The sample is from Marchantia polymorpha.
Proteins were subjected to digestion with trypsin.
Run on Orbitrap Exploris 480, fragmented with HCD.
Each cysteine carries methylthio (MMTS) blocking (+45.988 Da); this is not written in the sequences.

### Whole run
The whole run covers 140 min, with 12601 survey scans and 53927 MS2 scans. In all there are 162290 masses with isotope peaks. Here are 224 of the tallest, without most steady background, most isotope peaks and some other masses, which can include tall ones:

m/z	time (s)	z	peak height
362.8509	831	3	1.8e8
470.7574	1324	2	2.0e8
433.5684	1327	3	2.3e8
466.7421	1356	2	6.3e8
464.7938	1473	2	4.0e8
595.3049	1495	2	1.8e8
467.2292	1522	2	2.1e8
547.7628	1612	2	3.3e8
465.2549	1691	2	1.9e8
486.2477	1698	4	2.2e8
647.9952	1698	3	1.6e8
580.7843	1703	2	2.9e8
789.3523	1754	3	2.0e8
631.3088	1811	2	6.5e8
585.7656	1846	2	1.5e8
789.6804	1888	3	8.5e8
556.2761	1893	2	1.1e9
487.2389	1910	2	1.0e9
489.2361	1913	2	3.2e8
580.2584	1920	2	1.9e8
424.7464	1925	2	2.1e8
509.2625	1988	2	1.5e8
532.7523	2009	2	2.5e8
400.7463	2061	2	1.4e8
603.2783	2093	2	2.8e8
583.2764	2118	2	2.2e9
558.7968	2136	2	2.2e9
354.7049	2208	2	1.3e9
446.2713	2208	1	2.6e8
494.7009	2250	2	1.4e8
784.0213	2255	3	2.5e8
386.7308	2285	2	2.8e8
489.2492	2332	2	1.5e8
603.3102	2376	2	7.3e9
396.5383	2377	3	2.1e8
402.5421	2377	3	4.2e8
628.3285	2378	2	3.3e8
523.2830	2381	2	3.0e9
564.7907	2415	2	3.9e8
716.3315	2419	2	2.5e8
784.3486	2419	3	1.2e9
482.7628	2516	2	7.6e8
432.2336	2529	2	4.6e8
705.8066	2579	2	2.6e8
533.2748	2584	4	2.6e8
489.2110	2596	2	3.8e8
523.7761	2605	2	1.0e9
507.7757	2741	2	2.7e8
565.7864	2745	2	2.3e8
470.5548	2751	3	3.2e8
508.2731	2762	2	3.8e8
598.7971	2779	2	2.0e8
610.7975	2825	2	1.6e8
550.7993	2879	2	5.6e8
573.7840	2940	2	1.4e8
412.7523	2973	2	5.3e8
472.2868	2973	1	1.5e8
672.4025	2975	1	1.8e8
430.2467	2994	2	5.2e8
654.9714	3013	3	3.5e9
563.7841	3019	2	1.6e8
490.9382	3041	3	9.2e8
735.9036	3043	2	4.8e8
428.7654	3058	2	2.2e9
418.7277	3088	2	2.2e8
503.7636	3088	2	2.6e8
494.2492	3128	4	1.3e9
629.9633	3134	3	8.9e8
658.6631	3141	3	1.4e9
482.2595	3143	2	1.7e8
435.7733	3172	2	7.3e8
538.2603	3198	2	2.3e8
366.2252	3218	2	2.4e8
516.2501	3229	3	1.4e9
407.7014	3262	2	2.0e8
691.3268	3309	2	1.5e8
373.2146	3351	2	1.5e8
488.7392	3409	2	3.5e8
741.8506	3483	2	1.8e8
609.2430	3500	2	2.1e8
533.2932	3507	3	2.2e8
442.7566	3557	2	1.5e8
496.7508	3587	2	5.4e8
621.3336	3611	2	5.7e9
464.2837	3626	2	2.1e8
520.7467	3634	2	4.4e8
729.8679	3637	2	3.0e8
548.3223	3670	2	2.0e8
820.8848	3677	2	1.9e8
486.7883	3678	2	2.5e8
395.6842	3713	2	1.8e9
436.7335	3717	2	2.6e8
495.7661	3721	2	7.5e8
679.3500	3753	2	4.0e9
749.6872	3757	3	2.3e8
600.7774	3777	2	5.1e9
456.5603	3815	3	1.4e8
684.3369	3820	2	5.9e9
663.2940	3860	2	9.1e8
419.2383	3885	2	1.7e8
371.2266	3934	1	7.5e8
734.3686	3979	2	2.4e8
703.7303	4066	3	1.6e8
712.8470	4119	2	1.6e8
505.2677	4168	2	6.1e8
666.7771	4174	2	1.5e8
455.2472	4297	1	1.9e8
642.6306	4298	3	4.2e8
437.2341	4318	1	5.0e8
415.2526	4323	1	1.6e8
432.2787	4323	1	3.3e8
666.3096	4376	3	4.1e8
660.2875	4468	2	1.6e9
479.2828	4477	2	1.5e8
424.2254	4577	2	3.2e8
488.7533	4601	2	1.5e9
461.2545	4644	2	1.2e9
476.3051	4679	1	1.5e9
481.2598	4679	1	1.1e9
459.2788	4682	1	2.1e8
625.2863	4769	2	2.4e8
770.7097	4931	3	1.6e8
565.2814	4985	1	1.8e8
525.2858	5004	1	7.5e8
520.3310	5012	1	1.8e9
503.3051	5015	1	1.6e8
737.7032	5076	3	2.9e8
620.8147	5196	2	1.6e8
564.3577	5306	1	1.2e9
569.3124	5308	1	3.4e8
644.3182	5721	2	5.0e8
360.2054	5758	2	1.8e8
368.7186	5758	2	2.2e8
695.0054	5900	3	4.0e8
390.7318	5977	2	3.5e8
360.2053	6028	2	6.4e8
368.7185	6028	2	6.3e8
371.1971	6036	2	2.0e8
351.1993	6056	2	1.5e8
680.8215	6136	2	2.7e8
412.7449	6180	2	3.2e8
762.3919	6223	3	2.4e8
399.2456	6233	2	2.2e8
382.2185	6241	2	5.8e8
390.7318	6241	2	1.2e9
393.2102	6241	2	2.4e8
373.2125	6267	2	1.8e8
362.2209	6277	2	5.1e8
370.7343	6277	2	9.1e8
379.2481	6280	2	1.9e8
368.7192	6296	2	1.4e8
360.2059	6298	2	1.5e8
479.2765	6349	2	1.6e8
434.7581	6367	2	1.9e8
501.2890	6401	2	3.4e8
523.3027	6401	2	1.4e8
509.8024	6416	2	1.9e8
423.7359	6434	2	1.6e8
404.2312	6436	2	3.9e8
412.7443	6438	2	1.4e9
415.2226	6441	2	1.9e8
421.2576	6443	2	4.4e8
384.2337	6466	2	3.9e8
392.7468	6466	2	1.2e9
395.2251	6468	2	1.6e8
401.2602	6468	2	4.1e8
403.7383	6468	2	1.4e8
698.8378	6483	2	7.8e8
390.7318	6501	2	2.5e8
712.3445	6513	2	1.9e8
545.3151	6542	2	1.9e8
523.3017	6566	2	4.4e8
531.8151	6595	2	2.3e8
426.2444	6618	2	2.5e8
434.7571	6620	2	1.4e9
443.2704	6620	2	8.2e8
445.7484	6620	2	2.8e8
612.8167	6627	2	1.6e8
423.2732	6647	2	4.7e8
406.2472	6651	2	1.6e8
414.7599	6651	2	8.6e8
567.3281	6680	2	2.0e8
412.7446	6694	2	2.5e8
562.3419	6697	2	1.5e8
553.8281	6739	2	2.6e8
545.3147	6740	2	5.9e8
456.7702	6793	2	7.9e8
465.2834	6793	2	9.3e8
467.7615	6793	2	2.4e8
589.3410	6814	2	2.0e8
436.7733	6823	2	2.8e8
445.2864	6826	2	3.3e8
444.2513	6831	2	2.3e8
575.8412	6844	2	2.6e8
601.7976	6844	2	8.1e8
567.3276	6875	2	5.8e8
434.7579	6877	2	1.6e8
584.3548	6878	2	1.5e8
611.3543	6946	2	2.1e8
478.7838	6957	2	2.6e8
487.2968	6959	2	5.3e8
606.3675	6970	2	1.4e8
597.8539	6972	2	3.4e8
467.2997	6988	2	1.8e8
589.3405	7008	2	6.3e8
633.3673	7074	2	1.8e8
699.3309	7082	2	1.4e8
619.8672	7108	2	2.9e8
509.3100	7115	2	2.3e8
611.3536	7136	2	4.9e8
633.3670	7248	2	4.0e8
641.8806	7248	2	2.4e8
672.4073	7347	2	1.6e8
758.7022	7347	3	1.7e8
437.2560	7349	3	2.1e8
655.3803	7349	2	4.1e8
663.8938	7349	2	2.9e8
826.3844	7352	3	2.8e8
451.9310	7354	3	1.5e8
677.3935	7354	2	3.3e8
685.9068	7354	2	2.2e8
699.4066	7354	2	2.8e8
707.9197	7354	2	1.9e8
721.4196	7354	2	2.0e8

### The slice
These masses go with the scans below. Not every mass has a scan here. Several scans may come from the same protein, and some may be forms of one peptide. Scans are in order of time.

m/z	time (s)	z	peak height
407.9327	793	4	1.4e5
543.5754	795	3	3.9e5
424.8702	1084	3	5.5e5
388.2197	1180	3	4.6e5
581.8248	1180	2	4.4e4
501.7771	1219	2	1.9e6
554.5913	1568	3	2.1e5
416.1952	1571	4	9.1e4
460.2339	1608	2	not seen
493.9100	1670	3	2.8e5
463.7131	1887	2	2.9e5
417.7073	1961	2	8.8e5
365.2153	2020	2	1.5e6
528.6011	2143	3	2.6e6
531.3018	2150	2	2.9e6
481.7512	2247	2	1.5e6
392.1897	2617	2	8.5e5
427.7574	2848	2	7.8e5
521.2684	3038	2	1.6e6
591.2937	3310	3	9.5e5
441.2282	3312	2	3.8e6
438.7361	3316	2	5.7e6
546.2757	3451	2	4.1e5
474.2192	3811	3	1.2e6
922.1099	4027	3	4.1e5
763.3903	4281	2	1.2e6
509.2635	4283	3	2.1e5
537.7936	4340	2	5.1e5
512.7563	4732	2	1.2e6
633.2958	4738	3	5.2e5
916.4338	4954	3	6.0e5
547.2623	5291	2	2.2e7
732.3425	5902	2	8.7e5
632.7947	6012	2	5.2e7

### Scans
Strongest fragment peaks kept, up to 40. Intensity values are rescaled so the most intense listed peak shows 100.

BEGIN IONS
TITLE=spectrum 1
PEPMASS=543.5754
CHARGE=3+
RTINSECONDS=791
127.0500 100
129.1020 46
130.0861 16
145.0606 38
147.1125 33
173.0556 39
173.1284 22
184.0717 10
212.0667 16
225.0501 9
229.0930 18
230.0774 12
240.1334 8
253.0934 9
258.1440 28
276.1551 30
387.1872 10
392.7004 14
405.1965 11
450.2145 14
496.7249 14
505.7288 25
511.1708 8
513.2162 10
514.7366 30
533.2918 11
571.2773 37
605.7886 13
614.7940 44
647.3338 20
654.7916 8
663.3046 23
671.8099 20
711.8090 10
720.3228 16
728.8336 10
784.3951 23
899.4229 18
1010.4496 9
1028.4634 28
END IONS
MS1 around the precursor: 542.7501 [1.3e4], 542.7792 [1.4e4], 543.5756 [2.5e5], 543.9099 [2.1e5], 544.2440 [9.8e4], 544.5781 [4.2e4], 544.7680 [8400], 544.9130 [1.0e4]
Explained peaks: y1 +K 147.11; y2 +E 276.16; y3 +E 405.20; y4 +K 533.29; y5 +N 647.33; y6 +H 784.40; y6²⁺ 392.70; y7 +D 899.42; y7²⁺ 450.21; y8 +E 1028.46; y8²⁺ 514.74; y9²⁺ +L 571.28; y10²⁺ +S 614.79; y11²⁺ +N 671.81; y12²⁺ +N 728.83; b2 +GD 173.06; y1-H2O 129.10; y1-NH3 130.09; y2-H2O 258.14; y3-H2O 387.19; y8-H2O 1010.45; y8-H2O²⁺ 505.73; y10-H2O²⁺ 605.79; y11-NH3²⁺ 663.30; y12-NH3²⁺ 720.32; a2 145.06; internal NN 229.09; internal DN 230.08; internal DH 253.09
Plausible peptides:
* GDNNSLEDHNKEEK: 0.99
Source protein: Kinesin motor domain-containing protein (AXG93_3789s1140, A0A176WFF7)

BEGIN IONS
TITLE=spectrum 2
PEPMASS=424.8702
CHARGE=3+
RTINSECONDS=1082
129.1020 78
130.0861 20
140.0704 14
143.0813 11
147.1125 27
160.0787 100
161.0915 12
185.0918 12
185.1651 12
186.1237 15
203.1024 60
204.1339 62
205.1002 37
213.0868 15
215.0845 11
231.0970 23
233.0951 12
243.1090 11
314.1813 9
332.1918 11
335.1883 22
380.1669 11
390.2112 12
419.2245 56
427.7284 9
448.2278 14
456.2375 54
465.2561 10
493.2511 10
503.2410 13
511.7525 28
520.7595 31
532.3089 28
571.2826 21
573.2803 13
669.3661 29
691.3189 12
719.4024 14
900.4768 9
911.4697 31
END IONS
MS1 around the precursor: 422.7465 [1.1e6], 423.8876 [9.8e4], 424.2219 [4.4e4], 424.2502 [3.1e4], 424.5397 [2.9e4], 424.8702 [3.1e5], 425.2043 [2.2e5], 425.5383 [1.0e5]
Explained peaks: y1 +K 147.11; y2 +G 204.13; y3 +Q 332.19; y4 +S 419.22; y5 +L 532.31; y6 +H 669.37; y6²⁺ 335.19; y8²⁺ +GQ 427.73; y9 +G 911.47; y9²⁺ 456.24; y10²⁺ +E 520.76; y11²⁺ +T 571.28; b2 +MT 233.10; y1-H2O 129.10; y1-NH3 130.09; y2-H2O 186.12; y3-H2O 314.18; y7-H2O²⁺ 390.21; y10-H2O²⁺ 511.75; b2-H2O 215.08; a2 205.10; internal TE-CO 203.10; internal TE-H2O 213.09; internal TE 231.10; internal GGQ 243.11; internal GGQH 380.17
Plausible peptides:
* MTEGGQHLSQGK: 0.99
Source protein: Cellulose synthase (AXG93_702s1210, A0A176W919)

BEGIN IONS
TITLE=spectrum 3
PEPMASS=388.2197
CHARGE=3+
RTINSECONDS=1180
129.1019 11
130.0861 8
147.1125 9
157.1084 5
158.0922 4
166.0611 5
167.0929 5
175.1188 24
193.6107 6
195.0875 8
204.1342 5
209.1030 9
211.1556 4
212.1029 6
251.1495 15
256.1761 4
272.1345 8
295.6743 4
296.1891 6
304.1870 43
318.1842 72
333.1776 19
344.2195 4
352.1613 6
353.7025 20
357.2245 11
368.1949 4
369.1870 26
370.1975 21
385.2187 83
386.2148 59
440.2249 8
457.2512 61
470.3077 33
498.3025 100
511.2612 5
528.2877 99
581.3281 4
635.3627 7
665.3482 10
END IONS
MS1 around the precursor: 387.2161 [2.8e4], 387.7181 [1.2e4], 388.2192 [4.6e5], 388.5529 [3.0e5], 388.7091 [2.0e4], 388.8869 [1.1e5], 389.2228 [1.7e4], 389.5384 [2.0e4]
Explained peaks: y1 +R 175.12; y3 +PN 386.21; y3²⁺ 193.61; y4 +A 457.25; y5 +A 528.29; y6 +H 665.35; y6²⁺ 333.18; b2 +RV 256.18; b3 +E 385.22; b4 +I 498.30; b5 +H 635.36; b5²⁺ 318.18; b6²⁺ +A 353.70; y1-H2O 157.11; y1-NH3 158.09; y2-NH3 272.13; y3-NH3 369.19; y4-NH3 440.22; y5-NH3 511.26; b3-NH3 368.19; a3 357.22; a4 470.31; internal HA 209.10; internal PN 212.10; internal IH 251.15
Plausible peptides:
* RVEIHAAPNR: 0.99
Source protein: Kinesin motor domain-containing protein (AXG93_3789s1140, A0A176WFF7)

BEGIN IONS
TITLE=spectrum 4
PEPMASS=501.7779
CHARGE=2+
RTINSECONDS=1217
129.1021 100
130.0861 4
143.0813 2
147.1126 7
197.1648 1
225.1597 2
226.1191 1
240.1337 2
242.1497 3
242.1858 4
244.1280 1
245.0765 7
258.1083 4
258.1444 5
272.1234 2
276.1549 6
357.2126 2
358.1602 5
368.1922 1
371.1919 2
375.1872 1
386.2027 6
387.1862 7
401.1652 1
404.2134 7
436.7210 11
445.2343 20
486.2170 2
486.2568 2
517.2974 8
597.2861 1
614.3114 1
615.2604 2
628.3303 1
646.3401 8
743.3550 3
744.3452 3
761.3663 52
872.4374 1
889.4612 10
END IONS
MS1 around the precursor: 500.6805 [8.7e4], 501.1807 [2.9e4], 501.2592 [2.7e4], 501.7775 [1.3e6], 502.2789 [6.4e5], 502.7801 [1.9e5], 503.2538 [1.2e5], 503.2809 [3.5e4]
Explained peaks: y1 +K 147.11; y2 +E 276.15; y3 +Q 404.21; y4 +I 517.30; y5 +E 646.34; y6 +D 761.37; y7 +K 889.46; y7²⁺ 445.23; b2 +LK 242.19; b3 +D 357.21; b4 +E 486.26; y1-H2O 129.10; y1-NH3 130.09; y2-H2O 258.14; y3-H2O 386.20; y3-NH3 387.19; y5-H2O 628.33; y6-H2O 743.36; y6-NH3 744.35; y7-NH3 872.44; y7-NH3²⁺ 436.72; b2-NH3 225.16; internal IQ 242.15; internal KD 244.13; internal DE 245.08; internal QE 258.11; internal DEI 358.16; internal EIQ 371.19; internal DEIQ 486.22
Plausible peptides:
* LKDEIQEK: 0.99
Source protein: Kinesin motor domain-containing protein (AXG93_3789s1140, A0A176WFF7)

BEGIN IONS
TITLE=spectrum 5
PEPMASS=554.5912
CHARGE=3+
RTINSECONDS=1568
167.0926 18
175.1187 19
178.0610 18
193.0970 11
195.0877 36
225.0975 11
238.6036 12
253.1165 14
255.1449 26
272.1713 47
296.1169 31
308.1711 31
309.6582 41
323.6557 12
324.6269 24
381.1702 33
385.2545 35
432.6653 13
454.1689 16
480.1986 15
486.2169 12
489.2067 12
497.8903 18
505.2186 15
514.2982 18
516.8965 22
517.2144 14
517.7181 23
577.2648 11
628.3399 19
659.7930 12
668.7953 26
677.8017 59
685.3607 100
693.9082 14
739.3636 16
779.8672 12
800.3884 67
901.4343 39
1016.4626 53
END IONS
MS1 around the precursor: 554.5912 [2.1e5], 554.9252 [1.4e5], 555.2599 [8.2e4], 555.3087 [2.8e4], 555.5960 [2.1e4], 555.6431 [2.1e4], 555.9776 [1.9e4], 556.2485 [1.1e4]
Explained peaks: y1 +R 175.12; y2 +P 272.17; y3 +L 385.25; y4 +E 514.30; y5 +N 628.34; y6 +G 685.36; y7 +D 800.39; y8 +T 901.43; y9 +D 1016.46; y10²⁺ +H 577.26; y13²⁺ +SGG 677.80; y14³⁺ +H 497.89; y15³⁺ +G 516.90; b3 +LGH 308.17; b7²⁺ 323.66; b8²⁺ +D 381.17; b10²⁺ +TD 489.21; b11²⁺ +G 517.72; y2-NH3 255.14; y13-H2O²⁺ 668.80; b10-H2O²⁺ 480.20; internal GH-CO 167.09; internal GH 195.09; internal HS 225.10
Plausible peptides:
* LGHSGGHDTDGNELPR: 0.99
Source protein: Cellulose synthase (AXG93_702s1210, A0A176W919)

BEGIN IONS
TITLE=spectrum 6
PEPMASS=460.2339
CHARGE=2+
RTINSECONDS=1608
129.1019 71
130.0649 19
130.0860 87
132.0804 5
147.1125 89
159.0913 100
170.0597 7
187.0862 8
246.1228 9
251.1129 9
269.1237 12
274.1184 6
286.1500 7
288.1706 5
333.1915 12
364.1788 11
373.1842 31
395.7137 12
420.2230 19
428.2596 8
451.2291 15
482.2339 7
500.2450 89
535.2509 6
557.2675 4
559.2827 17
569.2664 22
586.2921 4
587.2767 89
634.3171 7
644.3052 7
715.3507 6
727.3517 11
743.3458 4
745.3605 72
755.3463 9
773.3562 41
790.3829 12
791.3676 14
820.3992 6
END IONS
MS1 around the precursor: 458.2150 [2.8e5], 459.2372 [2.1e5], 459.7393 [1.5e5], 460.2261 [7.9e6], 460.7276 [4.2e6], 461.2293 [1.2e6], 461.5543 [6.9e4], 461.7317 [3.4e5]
Explained peaks: y1 +K 147.11; y2 +W 333.19; y3 +S 420.22; y4 +D 535.25; y5 +V 634.32; y6²⁺ +R 395.71; b2 +ER 286.15; b4 +VD 500.25; b5 +S 587.28; b6 +W 773.36; y1-H2O 129.10; y1-NH3 130.09; b2-NH3 269.12; b4-H2O 482.23; b5-H2O 569.27; b6-H2O 755.35; a5 559.28; a6 745.36; precursor-H2O²⁺ 451.23; internal SW-CO 246.12; internal SW 274.12; immonium W 159.09
Plausible peptides:
* ERVDSWK: 0.99
Source protein: Cellulose synthase (AXG93_702s1210, A0A176W919)

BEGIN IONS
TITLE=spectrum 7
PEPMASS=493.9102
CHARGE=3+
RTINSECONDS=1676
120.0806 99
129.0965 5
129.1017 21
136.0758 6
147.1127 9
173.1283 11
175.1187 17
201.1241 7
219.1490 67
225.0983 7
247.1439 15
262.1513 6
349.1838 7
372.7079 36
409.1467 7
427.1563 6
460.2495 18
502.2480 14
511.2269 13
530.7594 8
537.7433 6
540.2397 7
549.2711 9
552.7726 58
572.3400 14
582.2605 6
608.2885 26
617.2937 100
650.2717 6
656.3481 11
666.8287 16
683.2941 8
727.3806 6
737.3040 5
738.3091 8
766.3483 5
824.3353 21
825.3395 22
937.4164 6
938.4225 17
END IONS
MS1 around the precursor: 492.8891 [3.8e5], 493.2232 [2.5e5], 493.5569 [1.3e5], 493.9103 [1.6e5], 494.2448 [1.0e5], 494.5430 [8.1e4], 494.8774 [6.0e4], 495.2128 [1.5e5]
Explained peaks: y1 +R 175.12; y2 +S 262.15; y4 +PT 460.25; y7²⁺ +AGR 372.71; y10²⁺ +GSD 502.25; y11²⁺ +T 552.77; y12²⁺ +E 617.29; y13²⁺ +V 666.83; b2 +FV 247.14; y6-NH3 656.35; y7-NH3 727.38; y12-H2O²⁺ 608.29; a2 219.15; immonium F 120.08
Plausible peptides:
* FVETGSDAGRPTSR: 0.99
Source protein: Kinesin motor domain-containing protein (AXG93_3789s1140, A0A176WFF7)

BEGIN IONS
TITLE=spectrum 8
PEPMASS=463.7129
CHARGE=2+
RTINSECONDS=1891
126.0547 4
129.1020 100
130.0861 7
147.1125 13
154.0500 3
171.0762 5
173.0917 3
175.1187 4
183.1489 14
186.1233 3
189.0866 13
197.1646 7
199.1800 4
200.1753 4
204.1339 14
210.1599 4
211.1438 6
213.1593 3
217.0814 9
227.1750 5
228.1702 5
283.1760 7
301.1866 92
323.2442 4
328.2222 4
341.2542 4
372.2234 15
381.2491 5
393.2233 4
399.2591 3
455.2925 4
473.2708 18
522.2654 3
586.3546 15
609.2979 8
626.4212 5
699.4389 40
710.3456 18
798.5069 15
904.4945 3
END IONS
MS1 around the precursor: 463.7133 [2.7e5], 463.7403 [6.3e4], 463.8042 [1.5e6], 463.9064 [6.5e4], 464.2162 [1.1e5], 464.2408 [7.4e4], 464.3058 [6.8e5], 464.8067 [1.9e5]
Explained peaks: y1 +R 175.12; y3 +FA 393.22; y4 +E 522.27; y5 +S 609.30; y6 +T 710.35; b2 +SE 217.08; a2 189.09
Plausible peptides:
* SETSEFAR: 0.90
Source protein: Cellulose synthase (AXG93_702s1210, A0A176W919)

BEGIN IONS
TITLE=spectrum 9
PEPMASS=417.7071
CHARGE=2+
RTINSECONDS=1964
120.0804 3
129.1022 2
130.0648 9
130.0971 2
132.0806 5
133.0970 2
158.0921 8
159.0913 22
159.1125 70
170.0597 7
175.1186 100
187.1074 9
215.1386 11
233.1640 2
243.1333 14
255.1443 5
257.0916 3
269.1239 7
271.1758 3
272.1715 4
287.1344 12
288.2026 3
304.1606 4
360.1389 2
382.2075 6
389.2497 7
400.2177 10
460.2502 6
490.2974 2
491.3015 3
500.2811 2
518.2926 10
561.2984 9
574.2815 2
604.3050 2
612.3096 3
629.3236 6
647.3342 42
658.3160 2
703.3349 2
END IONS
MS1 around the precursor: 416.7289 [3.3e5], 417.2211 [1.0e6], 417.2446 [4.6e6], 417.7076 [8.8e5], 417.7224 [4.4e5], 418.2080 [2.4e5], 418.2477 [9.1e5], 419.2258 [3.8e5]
Explained peaks: y1 +R 175.12; y2 +P 272.17; y4 +ST 460.25; y5 +T 561.30; y1-NH3 158.09; y2-NH3 255.14; immonium W 159.09
Plausible peptides:
* WSTSTPR: 0.95
Source protein: eIF-4F 25 kDa subunit (AXG93_3016s1100, A0A176WBP8)

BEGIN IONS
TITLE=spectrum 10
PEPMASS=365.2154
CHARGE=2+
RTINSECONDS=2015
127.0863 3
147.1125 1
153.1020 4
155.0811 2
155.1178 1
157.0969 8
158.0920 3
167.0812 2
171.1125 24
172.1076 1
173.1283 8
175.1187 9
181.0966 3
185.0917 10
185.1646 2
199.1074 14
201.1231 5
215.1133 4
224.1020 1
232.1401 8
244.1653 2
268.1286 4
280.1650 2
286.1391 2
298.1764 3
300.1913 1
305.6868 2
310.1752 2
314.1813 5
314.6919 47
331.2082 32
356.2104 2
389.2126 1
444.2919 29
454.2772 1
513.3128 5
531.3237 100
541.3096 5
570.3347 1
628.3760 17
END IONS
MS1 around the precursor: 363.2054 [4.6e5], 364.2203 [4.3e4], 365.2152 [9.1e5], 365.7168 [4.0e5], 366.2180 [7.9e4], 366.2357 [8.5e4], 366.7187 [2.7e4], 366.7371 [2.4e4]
Explained peaks: y1 +R 175.12; y2 +G 232.14; y3 +V 331.21; y4 +I 444.29; y5 +S 531.32; y6 +P 628.38; y6²⁺ 314.69; b2 +TP 199.11; b3 +S 286.14; y1-NH3 158.09; y2-NH3 215.11; y3-NH3 314.18; y5-H2O 513.31; y6-H2O²⁺ 305.69; b2-H2O 181.10; b3-H2O 268.13; a2 171.11; precursor-H2O²⁺ 356.21; internal VG 157.10; internal PS-H2O 167.08; internal SI-CO 173.13; internal PS 185.09; internal SI 201.12; internal PSI-H2O 280.17; internal PSI 298.18; internal SIV 300.19
Plausible peptides:
* TPSIVGR: 0.99
Source protein: Kinesin motor domain-containing protein (AXG93_3789s1140, A0A176WFF7)

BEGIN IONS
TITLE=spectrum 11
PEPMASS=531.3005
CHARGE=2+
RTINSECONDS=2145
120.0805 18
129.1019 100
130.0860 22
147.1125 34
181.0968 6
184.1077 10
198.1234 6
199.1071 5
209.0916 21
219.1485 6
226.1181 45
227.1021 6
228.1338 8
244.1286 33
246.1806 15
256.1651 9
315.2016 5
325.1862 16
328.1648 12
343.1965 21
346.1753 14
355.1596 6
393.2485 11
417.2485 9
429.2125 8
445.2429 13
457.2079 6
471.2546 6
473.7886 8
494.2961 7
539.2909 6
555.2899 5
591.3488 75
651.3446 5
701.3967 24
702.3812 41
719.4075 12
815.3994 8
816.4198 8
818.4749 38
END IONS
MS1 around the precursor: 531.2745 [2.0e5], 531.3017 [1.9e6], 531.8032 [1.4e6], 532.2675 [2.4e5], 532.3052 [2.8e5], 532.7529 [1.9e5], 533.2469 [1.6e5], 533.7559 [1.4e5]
Explained peaks: y1 +K 147.11; y2 +V 246.18; y3 +F 393.25; y4 +T 494.30; y5 +P 591.35; y6 +Q 719.41; y7 +V 818.47; y8²⁺ +K 473.79; b2 +DK 244.13; b3 +V 343.20; b4 +Q 471.25; b7 +PTF 816.42; y1-H2O 129.10; y1-NH3 130.09; y6-H2O 701.40; y6-NH3 702.38; b2-H2O 226.12; b2-NH3 227.10; b3-H2O 325.19; b6-H2O 651.34; a3 315.20; internal PT-H2O 181.10; internal PT 199.11; internal VQ 228.13; internal PTF-H2O 328.16; internal PTF 346.18; internal PTFV 445.24; immonium F 120.08
Plausible peptides:
* DKVQPTFVK: 0.99
Source protein: Cellulose synthase (AXG93_702s1210, A0A176W919)

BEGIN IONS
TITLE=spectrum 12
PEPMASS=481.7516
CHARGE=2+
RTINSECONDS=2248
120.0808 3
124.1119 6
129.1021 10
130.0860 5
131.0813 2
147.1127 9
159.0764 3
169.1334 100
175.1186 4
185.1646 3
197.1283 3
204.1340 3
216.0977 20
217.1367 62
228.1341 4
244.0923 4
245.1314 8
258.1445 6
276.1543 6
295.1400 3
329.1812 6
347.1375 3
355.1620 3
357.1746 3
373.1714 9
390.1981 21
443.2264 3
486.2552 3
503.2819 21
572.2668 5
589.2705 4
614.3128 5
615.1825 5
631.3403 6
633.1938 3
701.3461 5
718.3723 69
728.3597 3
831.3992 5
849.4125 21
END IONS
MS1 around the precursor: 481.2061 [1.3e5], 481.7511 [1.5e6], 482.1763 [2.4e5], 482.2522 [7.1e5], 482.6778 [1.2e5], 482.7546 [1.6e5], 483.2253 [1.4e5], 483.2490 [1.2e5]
Explained peaks: y1 +K 147.11; y2 +E 276.15; y3 +N 390.20; y4 +L 503.28; y5 +Q 631.34; y6 +S 718.37; y7 +M 849.41; b2 +LM 245.13; y1-H2O 129.10; y1-NH3 130.09; y2-H2O 258.14; y3-NH3 373.17; y4-NH3 486.26; y5-NH3 614.31; y6-NH3 701.35; y7-H2O 831.40; a2 217.14; internal SQ 216.10; internal LN 228.13; internal NE 244.09; internal SQL 329.18; internal MSQ 347.14; internal LNE 357.17; internal SQLN 443.23
Plausible peptides:
* LMSQLNEK: 0.99
Source protein: Kinesin motor domain-containing protein (AXG93_3789s1140, A0A176WFF7)

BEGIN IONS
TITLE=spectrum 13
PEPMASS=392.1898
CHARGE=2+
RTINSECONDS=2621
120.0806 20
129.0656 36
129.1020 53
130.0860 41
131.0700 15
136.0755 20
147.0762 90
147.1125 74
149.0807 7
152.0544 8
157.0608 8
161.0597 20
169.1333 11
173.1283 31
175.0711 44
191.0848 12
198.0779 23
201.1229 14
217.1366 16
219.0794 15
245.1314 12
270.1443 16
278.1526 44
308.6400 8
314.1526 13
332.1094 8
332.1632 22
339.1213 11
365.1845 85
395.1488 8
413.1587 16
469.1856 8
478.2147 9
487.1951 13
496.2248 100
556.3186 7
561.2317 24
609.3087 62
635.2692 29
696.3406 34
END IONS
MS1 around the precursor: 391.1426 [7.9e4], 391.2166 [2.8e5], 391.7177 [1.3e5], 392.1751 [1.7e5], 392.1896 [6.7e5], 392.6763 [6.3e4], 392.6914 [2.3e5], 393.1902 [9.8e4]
Explained peaks: y1 +K 147.11; y2 +M 278.15; y3 +S 365.18; y4 +M 496.22; y5 +L 609.31; y6 +S 696.34; b2 +SS 175.07; y1-H2O 129.10; y1-NH3 130.09; y4-H2O 478.21; b2-H2O 157.06; b3-H2O 270.14; a2 147.08; internal SL-CO 173.13; internal MS-CO 191.08; internal SL 201.12; internal LM-CO 217.14; internal MS 219.08; internal LM 245.13; internal SLM-H2O 314.15; internal SLM 332.16
Plausible peptides:
* SSLMSMK: 0.99
Source protein: Cellulose synthase (AXG93_702s1210, A0A176W919)

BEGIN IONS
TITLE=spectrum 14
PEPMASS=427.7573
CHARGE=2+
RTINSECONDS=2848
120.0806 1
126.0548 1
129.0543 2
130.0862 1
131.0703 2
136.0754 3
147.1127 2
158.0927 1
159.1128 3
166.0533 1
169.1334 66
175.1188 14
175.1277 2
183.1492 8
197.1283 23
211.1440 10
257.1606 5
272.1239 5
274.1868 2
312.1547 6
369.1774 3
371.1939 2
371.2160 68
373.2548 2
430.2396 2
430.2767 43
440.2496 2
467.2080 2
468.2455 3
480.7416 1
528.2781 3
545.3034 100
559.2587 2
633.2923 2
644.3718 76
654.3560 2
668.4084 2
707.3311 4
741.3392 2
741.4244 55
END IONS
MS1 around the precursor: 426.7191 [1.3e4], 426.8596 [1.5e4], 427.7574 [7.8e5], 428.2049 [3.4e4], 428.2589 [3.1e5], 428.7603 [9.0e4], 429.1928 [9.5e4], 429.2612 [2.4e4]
Explained peaks: y1 +R 175.12; y2 +V 274.19; y3 +V 373.25; y4 +G 430.28; y5 +D 545.30; y6 +V 644.37; y7 +P 741.42; y7²⁺ 371.22; b2 +IP 211.14; y1-NH3 158.09; y2-NH3 257.16; y5-NH3 528.28; a2 183.15; internal PV-CO 169.13; internal PV 197.13; internal VDG 272.12; internal PVD 312.15; internal PVDG 369.18; internal VDGV 371.19; internal PVDGV 468.25
Plausible peptides:
* IPVDGVVR: 0.99
Source protein: HMA domain-containing protein (AXG93_1217s1280, A0A176VVL3)

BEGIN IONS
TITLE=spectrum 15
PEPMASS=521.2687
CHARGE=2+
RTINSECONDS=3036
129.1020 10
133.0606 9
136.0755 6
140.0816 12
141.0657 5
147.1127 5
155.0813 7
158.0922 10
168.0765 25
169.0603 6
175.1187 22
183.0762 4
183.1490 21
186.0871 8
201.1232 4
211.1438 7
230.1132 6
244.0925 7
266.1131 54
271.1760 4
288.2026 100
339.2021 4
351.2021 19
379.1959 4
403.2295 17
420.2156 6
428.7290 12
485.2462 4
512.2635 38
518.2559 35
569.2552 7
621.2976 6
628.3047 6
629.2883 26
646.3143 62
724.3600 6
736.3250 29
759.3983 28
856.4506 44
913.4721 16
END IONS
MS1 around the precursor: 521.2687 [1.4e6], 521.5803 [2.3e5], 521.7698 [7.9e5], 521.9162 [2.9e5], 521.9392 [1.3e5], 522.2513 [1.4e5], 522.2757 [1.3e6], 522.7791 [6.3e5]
Explained peaks: y1 +R 175.12; y2 +L 288.20; y3 +D 403.23; y4 +D 518.26; y5 +Q 646.31; y6 +L 759.40; y7 +P 856.45; y7²⁺ 428.73; y8 +G 913.47; b2 +QG 186.09; y2-NH3 271.18; y5-H2O 628.30; y5-NH3 629.29; y7-NH3²⁺ 420.22; b2-H2O 168.08; b2-NH3 169.06; b3-NH3 266.11; b4-NH3 379.20; b6-H2O 621.30; b7-H2O 736.33; a2 158.09; precursor-H2O²⁺ 512.26; internal GP 155.08; internal PL-CO 183.15; internal PL 211.14; internal QD 244.09; internal PLQ 339.20; internal PLQDD 569.26
Plausible peptides:
* QGPLQDDLR: 0.99
Source protein: Kinesin motor domain-containing protein (AXG93_3789s1140, A0A176WFF7)

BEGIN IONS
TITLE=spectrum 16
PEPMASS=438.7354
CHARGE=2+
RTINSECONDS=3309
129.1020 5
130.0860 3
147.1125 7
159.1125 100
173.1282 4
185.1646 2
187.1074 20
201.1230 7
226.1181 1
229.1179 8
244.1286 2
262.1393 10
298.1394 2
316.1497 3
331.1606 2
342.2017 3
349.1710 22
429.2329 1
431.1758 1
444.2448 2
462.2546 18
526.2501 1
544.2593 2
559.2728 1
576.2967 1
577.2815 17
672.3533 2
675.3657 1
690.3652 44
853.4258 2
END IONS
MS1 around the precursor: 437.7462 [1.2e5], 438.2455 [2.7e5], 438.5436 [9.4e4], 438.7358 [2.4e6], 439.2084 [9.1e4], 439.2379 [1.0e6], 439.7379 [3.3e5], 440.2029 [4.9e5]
Explained peaks: y1 +K 147.11; y2 +D 262.14; y3 +S 349.17; y4 +I 462.25; y5 +D 577.28; y6 +L 690.37; b2 +SV 187.11; y1-H2O 129.10; y1-NH3 130.09; y2-H2O 244.13; y3-H2O 331.16; y4-H2O 444.24; y5-H2O 559.27; y6-H2O 672.35; a2 159.11; internal IS-CO 173.13; internal IS 201.12; internal LD 229.12; internal DIS-H2O 298.14; internal DIS 316.15; internal LDI 342.20; internal LDIS 429.23; internal DISD 431.18
Plausible peptides:
* SVLDISDK: 0.99
Source protein: eIF-4F 25 kDa subunit (AXG93_3016s1100, A0A176WBP8)

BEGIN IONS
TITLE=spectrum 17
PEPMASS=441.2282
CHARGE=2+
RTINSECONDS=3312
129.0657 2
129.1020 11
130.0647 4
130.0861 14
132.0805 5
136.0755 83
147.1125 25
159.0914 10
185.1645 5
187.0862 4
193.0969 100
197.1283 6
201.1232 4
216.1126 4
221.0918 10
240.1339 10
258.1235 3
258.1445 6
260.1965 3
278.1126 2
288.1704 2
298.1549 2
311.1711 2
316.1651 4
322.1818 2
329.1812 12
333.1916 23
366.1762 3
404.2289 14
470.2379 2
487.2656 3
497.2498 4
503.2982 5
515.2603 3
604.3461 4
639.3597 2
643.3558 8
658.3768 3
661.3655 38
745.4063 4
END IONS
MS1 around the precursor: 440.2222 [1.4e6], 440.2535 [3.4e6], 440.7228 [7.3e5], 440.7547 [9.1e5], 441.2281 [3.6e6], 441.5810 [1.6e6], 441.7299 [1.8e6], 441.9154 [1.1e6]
Explained peaks: y1 +K 147.11; y2 +W 333.19; y3 +A 404.23; y4 +V 503.30; y5 +T 604.35; y6 +G 661.37; b2 +GY 221.09; b3 +G 278.11; y1-H2O 129.10; y1-NH3 130.09; y2-NH3 316.17; y6-H2O 643.36; y6-H2O²⁺ 322.18; a2 193.10; internal TV 201.12; internal GTV-H2O 240.13; internal AW 258.12; internal GTV 258.14; internal GTVA 329.18; immonium Y 136.08; immonium W 159.09
Plausible peptides:
* GYGTVAWK: 0.99
Source protein: Cellulose synthase (AXG93_702s1210, A0A176W919)

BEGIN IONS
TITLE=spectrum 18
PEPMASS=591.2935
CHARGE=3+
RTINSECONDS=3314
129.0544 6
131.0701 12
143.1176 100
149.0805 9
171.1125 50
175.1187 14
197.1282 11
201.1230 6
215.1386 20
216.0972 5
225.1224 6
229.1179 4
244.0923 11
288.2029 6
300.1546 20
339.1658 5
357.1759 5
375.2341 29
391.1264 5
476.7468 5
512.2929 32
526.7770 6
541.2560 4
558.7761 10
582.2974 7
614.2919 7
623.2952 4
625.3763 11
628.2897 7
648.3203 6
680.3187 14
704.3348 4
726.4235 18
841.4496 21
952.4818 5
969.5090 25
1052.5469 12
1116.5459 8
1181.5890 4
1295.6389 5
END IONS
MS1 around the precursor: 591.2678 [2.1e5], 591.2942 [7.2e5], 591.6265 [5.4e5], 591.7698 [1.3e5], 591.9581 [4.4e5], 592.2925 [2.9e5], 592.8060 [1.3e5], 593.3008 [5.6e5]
Explained peaks: y1 +R 175.12; y2 +L 288.20; y3 +S 375.23; y4 +H 512.29; y5 +I 625.38; y6 +T 726.42; y7 +D 841.45; y8 +Q 969.51; y9 +M[+15.9949] 1116.55; y9²⁺ 558.78; y10²⁺ +E 623.30; y11²⁺ +N 680.32; b2 +AV 171.11; b3 +E 300.15; y8-NH3 952.48; y8-NH3²⁺ 476.75; y9-CH4SO 1052.55; y9-CH4SO²⁺ 526.78; y10-CH4SO 1181.59; y10-H2O²⁺ 614.29; y11-CH4SO 1295.64; y11-CH4SO²⁺ 648.32; a2 143.12; internal TI-H2O 197.13; internal SL 201.12; internal TI 215.14; internal NE-CO 216.10; internal VE 229.12; internal NE 244.09; internal EIN-H2O 339.17; internal EIN 357.18; internal NEM[+15.9949] 391.13
Plausible peptides:
* AVEINEM[+15.9949]QDTIHSLR: 0.99
Source protein: Kinesin motor domain-containing protein (AXG93_3789s1140, A0A176WFF7)

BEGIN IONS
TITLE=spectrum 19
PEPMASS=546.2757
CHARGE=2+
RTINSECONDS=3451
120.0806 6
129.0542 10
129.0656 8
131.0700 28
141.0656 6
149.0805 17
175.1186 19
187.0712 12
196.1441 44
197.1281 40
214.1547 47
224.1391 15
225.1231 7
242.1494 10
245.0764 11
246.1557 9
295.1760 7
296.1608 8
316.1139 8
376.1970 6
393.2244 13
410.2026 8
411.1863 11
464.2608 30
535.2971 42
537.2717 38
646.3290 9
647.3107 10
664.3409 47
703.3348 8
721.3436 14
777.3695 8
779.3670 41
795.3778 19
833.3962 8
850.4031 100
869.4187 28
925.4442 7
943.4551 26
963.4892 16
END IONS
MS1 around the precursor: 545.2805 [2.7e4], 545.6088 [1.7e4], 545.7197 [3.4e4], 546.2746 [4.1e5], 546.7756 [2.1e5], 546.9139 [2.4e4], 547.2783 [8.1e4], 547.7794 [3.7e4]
Explained peaks: y1 +R 175.12; y2 +A 246.16; y3 +F 393.22; y4 +A 464.26; y5 +A 535.30; y6 +E 664.34; y7 +D 779.37; y8 +A 850.40; y9 +L 963.49; b2 +QL 242.15; y3-NH3 376.20; y6-H2O 646.33; y6-NH3 647.31; b2-H2O 224.14; b2-NH3 225.12; b3-H2O 295.18; b3-NH3 296.16; b4-H2O 410.20; b4-NH3 411.19; a2 214.15; precursor-H2O²⁺ 537.27; internal AD 187.07; internal DE 245.08; internal ADE 316.11; immonium F 120.08
Plausible peptides:
* QLADEAAFAR: 0.99
Source protein: Kinesin motor domain-containing protein (AXG93_3789s1140, A0A176WFF7)

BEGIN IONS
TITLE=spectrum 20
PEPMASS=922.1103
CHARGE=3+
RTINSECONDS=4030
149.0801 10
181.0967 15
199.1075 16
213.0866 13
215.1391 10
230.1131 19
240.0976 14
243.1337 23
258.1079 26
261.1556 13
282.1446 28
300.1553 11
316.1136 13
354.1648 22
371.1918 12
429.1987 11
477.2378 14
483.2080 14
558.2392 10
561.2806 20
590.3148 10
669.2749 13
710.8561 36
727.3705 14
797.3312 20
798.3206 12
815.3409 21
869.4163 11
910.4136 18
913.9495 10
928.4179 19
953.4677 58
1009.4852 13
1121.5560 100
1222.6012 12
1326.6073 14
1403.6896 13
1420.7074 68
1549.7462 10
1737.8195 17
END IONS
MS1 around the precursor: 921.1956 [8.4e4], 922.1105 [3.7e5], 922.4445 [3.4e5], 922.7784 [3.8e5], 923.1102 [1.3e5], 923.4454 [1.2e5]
Explained peaks: y2 +NK 261.16; y5 +SLE 590.31; y6 +H 727.37; y8 +PE 953.47; y8²⁺ 477.24; y10 +PA 1121.56; y10²⁺ 561.28; y11 +T 1222.60; y13 +PT 1420.71; y13²⁺ 710.86; y14 +E 1549.75; y16 +ST 1737.82; y16²⁺ 869.42; b2 +QE 258.11; b3 +L 371.19; b7 815.34; b8 +I 928.42; y13-NH3 1403.69; b2-H2O 240.10; b3-NH3 354.16; b4-NH3 483.21; b6-NH3 669.27; b7-H2O 797.33; b7-NH3 798.32; b8-H2O 910.41; b9-H2O 1009.49; b12-H2O 1326.61; a2 230.11; internal PT-H2O 181.10; internal PT 199.11; internal EL-CO 215.14; internal EL 243.13; internal GEI-H2O 282.14; internal GEI 300.16; internal EEG 316.11; internal LEEG 429.20
Plausible peptides:
* QELEEGEIVSTEPTTPAPEHSLENK: 0.99
Source protein: eIF-4F 25 kDa subunit (AXG93_3016s1100, A0A176WBP8)

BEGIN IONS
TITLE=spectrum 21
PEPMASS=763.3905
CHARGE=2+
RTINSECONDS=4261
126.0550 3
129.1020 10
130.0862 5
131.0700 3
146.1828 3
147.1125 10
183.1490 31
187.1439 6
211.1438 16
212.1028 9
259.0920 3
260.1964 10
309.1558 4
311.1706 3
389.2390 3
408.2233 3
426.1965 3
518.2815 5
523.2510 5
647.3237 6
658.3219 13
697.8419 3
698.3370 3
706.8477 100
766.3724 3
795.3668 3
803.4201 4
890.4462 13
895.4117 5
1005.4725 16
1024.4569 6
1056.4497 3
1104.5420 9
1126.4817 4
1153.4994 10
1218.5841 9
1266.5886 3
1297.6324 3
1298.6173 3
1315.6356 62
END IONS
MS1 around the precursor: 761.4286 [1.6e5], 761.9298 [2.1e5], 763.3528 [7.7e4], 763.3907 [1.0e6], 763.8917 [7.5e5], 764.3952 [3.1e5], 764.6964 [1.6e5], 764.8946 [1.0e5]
Explained peaks: y1 +K 147.11; y2 +L 260.20; y3 +E 389.24; y4 +E 518.28; y5 +E 647.32; y7 +GV 803.42; y8 +S 890.45; y9 +D 1005.47; y10 +V 1104.54; y11 +N 1218.58; y12 +P 1315.64; y12²⁺ 658.32; y13²⁺ +P 706.85; b2 +LP 211.14; b12 1266.59; y1-H2O 129.10; y1-NH3 130.09; y12-H2O 1297.63; y12-NH3 1298.62; y13-H2O²⁺ 697.84; y13-NH3²⁺ 698.34; a2 183.15; internal PN 212.10; internal EE 259.09; internal PPN 309.16; internal PNV 311.17; internal PPNV 408.22; internal PNVD 426.20; internal PPNVD 523.25
Plausible peptides:
* LPPNVDSGVEEELK: 0.99
Source protein: Potassium transporter (AXG93_1504s1420, A0A176VPW1)

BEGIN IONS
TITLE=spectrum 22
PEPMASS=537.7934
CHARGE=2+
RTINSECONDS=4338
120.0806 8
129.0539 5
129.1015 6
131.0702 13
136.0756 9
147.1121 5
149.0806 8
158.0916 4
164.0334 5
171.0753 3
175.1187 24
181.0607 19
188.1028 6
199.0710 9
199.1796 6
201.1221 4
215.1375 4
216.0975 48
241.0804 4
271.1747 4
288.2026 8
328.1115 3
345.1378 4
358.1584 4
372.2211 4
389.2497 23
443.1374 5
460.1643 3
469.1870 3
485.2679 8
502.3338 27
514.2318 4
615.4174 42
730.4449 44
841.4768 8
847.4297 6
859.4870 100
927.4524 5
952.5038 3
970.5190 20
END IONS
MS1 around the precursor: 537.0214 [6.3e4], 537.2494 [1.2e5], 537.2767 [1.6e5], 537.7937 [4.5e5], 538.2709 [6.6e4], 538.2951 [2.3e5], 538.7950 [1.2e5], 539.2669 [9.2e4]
Explained peaks: y1 +R 175.12; y2 +L 288.20; y3 +T 389.25; y4 +L 502.33; y5 +L 615.42; y6 +D 730.44; y7 +E 859.49; b2 +SQ 216.10; b3 +E 345.14; b4 +D 460.16; y1-NH3 158.09; y2-NH3 271.17; y3-NH3 372.22; y7-H2O 841.48; y8-NH3 970.52; y8-H2O²⁺ 485.27; b2-NH3 199.07; b3-NH3 328.11; b4-NH3 443.14; a2 188.10; internal LT 215.14; internal EDL 358.16
Plausible peptides:
* SQEDLLTLR: 0.99
Source protein: Kinesin motor domain-containing protein (AXG93_3789s1140, A0A176WFF7)

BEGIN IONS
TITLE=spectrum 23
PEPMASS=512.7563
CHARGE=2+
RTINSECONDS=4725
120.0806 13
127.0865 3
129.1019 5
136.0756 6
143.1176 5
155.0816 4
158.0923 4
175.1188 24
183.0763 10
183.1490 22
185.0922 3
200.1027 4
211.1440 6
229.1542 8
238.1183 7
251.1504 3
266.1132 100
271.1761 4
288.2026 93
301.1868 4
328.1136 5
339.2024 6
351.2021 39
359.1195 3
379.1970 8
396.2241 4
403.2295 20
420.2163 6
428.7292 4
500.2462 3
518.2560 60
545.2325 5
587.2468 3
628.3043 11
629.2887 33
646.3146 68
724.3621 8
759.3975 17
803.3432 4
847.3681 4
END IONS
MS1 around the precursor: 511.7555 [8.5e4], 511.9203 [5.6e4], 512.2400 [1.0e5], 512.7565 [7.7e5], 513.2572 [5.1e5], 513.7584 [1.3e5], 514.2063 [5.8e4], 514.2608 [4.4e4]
Relative to scan 15, the neutral mass is about 17.02 Da lighter. The peaks in common include scan 15's y1, y2, y3, y4, y5, y6 and y7²⁺.
Explained peaks: y1 +R 175.12; y2 +L 288.20; y3 +D 403.23; y4 +D 518.26; y5 +Q 646.31; y6 +L 759.40; y7²⁺ +P 428.73; b3 +[-17.0265]-QGP 266.11; b4 +L 379.20; y1-NH3 158.09; y2-NH3 271.18; y4-H2O 500.25; y5-H2O 628.30; y5-NH3 629.29; y7-NH3²⁺ 420.22; a3 238.12; a4 351.20; internal GP-CO 127.09; internal GP 155.08; internal PL-CO 183.15; internal PL 211.14; internal PLQ 339.20; internal QDD 359.12; internal GPLQ 396.22
Plausible peptides:
* [-17.0265]-QGPLQDDLR: 0.99
Source protein: Kinesin motor domain-containing protein (AXG93_3789s1140, A0A176WFF7)

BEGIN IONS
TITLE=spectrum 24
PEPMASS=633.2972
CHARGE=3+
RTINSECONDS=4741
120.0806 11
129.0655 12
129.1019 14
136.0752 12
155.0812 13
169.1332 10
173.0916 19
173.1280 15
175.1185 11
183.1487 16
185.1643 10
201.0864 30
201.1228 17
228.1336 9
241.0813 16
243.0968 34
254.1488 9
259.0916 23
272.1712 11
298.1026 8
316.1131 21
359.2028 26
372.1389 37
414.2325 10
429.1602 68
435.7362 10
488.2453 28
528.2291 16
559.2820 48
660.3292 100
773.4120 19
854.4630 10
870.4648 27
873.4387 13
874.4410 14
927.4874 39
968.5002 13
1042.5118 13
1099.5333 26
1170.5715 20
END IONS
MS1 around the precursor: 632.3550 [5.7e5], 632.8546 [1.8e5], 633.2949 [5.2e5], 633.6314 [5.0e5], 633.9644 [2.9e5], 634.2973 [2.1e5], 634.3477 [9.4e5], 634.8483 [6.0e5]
Explained peaks: y1 +R 175.12; y2 +P 272.17; y3 +S 359.20; y4 +E 488.25; y5 +A 559.28; y6 +T 660.33; y7 +I 773.41; y8 +P 870.46; y8²⁺ 435.74; y9 +G 927.49; y10 +D 1042.51; y11 +G 1099.53; y12 +A 1170.57; b2 +[+42.0106]-AE 243.10; b3 +E 372.14; b4 +G 429.16; b5 +V 528.23; internal AG 129.07; internal GP 155.08; internal TA 173.09; internal AE 201.09; internal GVA 228.13; internal EE-H2O 241.08; internal EE 259.09; internal EEG-H2O 298.10; internal EEG 316.11
Plausible peptides:
* [+42.0106]-AEEGVAEAGDGPITAESPR: 0.99
Source protein: Potassium transporter (AXG93_1504s1420, A0A176VPW1)

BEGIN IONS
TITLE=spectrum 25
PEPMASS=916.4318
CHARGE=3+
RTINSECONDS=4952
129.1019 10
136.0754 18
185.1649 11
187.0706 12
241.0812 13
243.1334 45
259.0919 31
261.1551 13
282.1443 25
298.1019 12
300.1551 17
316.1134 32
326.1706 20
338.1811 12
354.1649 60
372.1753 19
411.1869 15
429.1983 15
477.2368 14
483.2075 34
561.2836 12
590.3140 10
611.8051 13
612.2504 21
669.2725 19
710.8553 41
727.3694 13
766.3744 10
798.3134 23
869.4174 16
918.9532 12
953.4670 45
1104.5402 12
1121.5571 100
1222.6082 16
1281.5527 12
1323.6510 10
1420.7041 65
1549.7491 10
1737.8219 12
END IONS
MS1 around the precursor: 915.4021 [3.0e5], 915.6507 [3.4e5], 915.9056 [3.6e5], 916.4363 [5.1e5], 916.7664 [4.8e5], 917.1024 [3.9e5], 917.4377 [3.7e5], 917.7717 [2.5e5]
Compared with scan 20, this peptide measures about 17.04 Da lighter. Shared peaks include scan 20's y10, y10²⁺, y11, y13, y13²⁺, y14, y16 and y16²⁺. Moved by the same mass: that scan's b3 to 354.16, b7 to 798.31.
Explained peaks: y2 +NK 261.16; y5 +SLE 590.31; y6 +H 727.37; y8 +PE 953.47; y8²⁺ 477.24; y10 +PA 1121.56; y10²⁺ 561.28; y11 +T 1222.61; y11²⁺ 611.81; y12 +T 1323.65; y13 +P 1420.70; y13²⁺ 710.86; y14 +E 1549.75; y16 +ST 1737.82; y16²⁺ 869.42; y17²⁺ +V 918.95; b2 +[-17.0265]-QE 241.08; b3 +L 354.16; b4 +E 483.21; b5 +E 612.25; b6 +G 669.27; b7 +E 798.31; y1-H2O 129.10; y14-H2O²⁺ 766.37; a3 326.17; internal EG 187.07; internal EL 243.13; internal EE 259.09; internal GEI-H2O 282.14; internal EEG-H2O 298.10; internal GEI 300.16; internal EEG 316.11; internal HSL 338.18; internal ELE 372.18; internal LEEG 429.20
Plausible peptides:
* [-17.0265]-QELEEGEIVSTEPTTPAPEHSLENK: 0.99
Source protein: eIF-4F 25 kDa subunit (AXG93_3016s1100, A0A176WBP8)

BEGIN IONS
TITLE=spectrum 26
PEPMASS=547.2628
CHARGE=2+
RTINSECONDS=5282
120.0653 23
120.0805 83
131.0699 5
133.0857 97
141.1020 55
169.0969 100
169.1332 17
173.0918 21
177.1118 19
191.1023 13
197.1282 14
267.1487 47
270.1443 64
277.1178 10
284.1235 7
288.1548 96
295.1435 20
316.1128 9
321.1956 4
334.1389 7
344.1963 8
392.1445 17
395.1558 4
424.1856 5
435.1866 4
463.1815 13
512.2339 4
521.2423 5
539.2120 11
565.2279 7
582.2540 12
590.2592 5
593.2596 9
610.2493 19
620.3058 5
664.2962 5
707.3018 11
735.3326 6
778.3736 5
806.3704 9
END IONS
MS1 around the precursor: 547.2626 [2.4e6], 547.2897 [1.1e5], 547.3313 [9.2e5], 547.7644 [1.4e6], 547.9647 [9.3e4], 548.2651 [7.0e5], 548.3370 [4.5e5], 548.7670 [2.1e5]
Explained peaks: y1 +T 120.07; y2 +A 191.10; y3 +P 288.15; b2 +FF 295.14; b3 +E 424.19; b4 +D 539.21; b5 +A 610.25; b6 +P 707.30; b7 +V 806.37; y2-H2O 173.09; y3-H2O 270.14; a2 267.15; a5 582.25; a7 778.37; internal AP-CO 141.10; internal AP 169.10; internal PV-CO 169.13; internal PV 197.13; internal FE 277.12; internal DAP 284.12; internal EDA 316.11; internal FED 392.14; internal FEDA 463.18; immonium F 120.08
Plausible peptides:
* FFEDAPVPAT: 0.99
Source protein: Ribulose bisphosphate carboxylase/oxygenase activase, chloroplastic (Mp_3g03990, A0AAF6AX84)

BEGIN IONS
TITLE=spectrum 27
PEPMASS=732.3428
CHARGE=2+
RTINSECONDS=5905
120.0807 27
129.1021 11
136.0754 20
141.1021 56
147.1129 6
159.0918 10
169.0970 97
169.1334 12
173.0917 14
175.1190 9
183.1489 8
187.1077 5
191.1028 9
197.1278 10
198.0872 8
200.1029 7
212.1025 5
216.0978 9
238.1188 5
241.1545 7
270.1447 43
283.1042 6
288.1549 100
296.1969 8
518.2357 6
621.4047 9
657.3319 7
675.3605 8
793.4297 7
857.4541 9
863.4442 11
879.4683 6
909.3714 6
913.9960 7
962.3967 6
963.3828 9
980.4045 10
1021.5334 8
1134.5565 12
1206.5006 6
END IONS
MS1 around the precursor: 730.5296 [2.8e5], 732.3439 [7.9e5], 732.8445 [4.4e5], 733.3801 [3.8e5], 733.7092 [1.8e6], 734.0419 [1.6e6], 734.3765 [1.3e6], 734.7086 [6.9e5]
Compared with scan 26, the neutral mass is about 370.16 Da heavier. Recurring here: scan 26's y2 and y3. Shifted by that mass: scan 26's b4 to 909.37 (b8 here), b5 to 980.40 (b9 here).
Explained peaks: y2 +AT 191.10; y3 +P 288.15; b2 +AQ 200.10; b5 +GNF 518.24; b8 +FED 909.37; b9 +A 980.40; y2-H2O 173.09; y3-H2O 270.14; b9-H2O 962.40; b9-NH3 963.38; immonium F 120.08
Plausible peptides:
* AQGNFFEDAPVPAT: 0.90
Source protein: Ribulose bisphosphate carboxylase/oxygenase activase, chloroplastic (Mp_3g03990, A0AAF6AX84)

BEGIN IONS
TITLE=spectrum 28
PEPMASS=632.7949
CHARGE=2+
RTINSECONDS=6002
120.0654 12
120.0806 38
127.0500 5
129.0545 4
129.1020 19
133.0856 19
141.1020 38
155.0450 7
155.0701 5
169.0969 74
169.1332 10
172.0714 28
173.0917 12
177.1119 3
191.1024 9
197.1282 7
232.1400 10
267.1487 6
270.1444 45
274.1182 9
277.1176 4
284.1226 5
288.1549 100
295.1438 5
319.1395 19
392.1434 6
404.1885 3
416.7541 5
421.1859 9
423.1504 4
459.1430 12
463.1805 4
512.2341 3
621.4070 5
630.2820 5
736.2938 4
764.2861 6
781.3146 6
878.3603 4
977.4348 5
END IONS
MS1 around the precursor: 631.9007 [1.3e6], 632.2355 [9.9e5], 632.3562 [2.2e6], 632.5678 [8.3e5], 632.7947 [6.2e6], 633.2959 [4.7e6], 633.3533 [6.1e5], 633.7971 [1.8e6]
Against scan 26, the neutral mass is about 171.06 Da heavier. Shared peaks include scan 26's y1, y2 and y3. Shifted by that mass: scan 26's b5 to 781.31 (b7 here), b6 to 878.36 (b8 here), b7 to 977.43 (b9 here).
Explained peaks: y1 +T 120.07; y2 +A 191.10; y3 +P 288.15; b2 +GN 172.07; b3 +F 319.14; b7 781.31; b8 +P 878.36; b9 +V 977.43; y2-H2O 173.09; y3-H2O 270.14; b2-NH3 155.05; b7-NH3 764.29; internal AP-CO 141.10; internal AP 169.10; internal PV-CO 169.13; internal PV 197.13; internal FF-CO 267.15; internal FE 277.12; internal DAP 284.12; internal FF 295.14; internal FED 392.14; internal FEDA 463.18; immonium F 120.08
Plausible peptides:
* GNFFEDAPVPAT: 0.99
Source protein: Ribulose bisphosphate carboxylase/oxygenase activase, chloroplastic (Mp_3g03990, A0AAF6AX84)

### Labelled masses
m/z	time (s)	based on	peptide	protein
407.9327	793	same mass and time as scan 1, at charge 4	GDNNSLEDHNKEEK	Kinesin motor domain-containing protein (A0A176WFF7)
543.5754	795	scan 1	GDNNSLEDHNKEEK	Kinesin motor domain-containing protein (A0A176WFF7)
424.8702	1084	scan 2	MTEGGQHLSQGK	Cellulose synthase (A0A176W919)
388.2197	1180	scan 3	RVEIHAAPNR	Kinesin motor domain-containing protein (A0A176WFF7)
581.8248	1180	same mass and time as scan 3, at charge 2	RVEIHAAPNR	Kinesin motor domain-containing protein (A0A176WFF7)
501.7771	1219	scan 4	LKDEIQEK	Kinesin motor domain-containing protein (A0A176WFF7)
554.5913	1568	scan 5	LGHSGGHDTDGNELPR	Cellulose synthase (A0A176W919)
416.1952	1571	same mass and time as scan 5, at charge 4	LGHSGGHDTDGNELPR	Cellulose synthase (A0A176W919)
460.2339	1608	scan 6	ERVDSWK	Cellulose synthase (A0A176W919)
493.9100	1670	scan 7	FVETGSDAGRPTSR	Kinesin motor domain-containing protein (A0A176WFF7)
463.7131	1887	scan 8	SETSEFAR	Cellulose synthase (A0A176W919)
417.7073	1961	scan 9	WSTSTPR	eIF-4F 25 kDa subunit (A0A176WBP8)
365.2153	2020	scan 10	TPSIVGR	Kinesin motor domain-containing protein (A0A176WFF7)
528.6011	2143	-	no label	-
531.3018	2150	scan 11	DKVQPTFVK	Cellulose synthase (A0A176W919)
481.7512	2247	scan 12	LMSQLNEK	Kinesin motor domain-containing protein (A0A176WFF7)
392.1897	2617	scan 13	SSLMSMK	Cellulose synthase (A0A176W919)
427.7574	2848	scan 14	IPVDGVVR	HMA domain-containing protein (A0A176VVL3)
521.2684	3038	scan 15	QGPLQDDLR	Kinesin motor domain-containing protein (A0A176WFF7)
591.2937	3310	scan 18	AVEINEM[+15.9949]QDTIHSLR	Kinesin motor domain-containing protein (A0A176WFF7)
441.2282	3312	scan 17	GYGTVAWK	Cellulose synthase (A0A176W919)
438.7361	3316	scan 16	SVLDISDK	eIF-4F 25 kDa subunit (A0A176WBP8)
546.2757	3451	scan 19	QLADEAAFAR	Kinesin motor domain-containing protein (A0A176WFF7)
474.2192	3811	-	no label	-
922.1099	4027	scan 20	QELEEGEIVSTEPTTPAPEHSLENK	eIF-4F 25 kDa subunit (A0A176WBP8)
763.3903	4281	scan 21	LPPNVDSGVEEELK	Potassium transporter (A0A176VPW1)
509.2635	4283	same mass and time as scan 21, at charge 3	LPPNVDSGVEEELK	Potassium transporter (A0A176VPW1)
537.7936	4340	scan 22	SQEDLLTLR	Kinesin motor domain-containing protein (A0A176WFF7)
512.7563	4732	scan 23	[-17.0265]-QGPLQDDLR	Kinesin motor domain-containing protein (A0A176WFF7)
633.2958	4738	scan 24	[+42.0106]-AEEGVAEAGDGPITAESPR	Potassium transporter (A0A176VPW1)
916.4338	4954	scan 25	[-17.0265]-QELEEGEIVSTEPTTPAPEHSLENK	eIF-4F 25 kDa subunit (A0A176WBP8)
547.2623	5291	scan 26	FFEDAPVPAT	Ribulose bisphosphate carboxylase/oxygenase activase, chloroplastic (A0AAF6AX84)
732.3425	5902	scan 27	AQGNFFEDAPVPAT	Ribulose bisphosphate carboxylase/oxygenase activase, chloroplastic (A0AAF6AX84)
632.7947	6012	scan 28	GNFFEDAPVPAT	Ribulose bisphosphate carboxylase/oxygenase activase, chloroplastic (A0AAF6AX84)

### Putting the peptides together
- Scans 1, 3, 4, 7, 10, 12, 15, 18, 19, 22 and 23: 10 peptides of Kinesin motor domain-containing protein (AXG93_3789s1140, A0A176WFF7). These scans cover residues 106-112, 446-455, 494-502, 601-614, 760-767, 800-807, 829-843, 885-898, 960-969 and 1131-1139 of its 1335 residues.
- Scans 2, 5, 6, 8, 11, 13 and 17: 7 peptides of Cellulose synthase (AXG93_702s1210, A0A176W919). These scans cover residues 224-238, 248-259, 429-436, 465-473, 528-543 and 739-745 of its 1108 residues.
- Scans 9, 16, 20 and 25: 3 peptides of eIF-4F 25 kDa subunit (AXG93_3016s1100, A0A176WBP8). These scans cover residues 22-46, 126-132 and 264-271 of its 293 residues.
- Scans 21 and 24: 2 peptides of Potassium transporter (AXG93_1504s1420, A0A176VPW1). These scans cover residues 2-20 and 753-766 of its 833 residues.
- Scans 26, 27 and 28: 3 peptides of Ribulose bisphosphate carboxylase/oxygenase activase, chloroplastic (Mp_3g03990, A0AAF6AX84). These scans cover residues 432-445 of its 445 residues.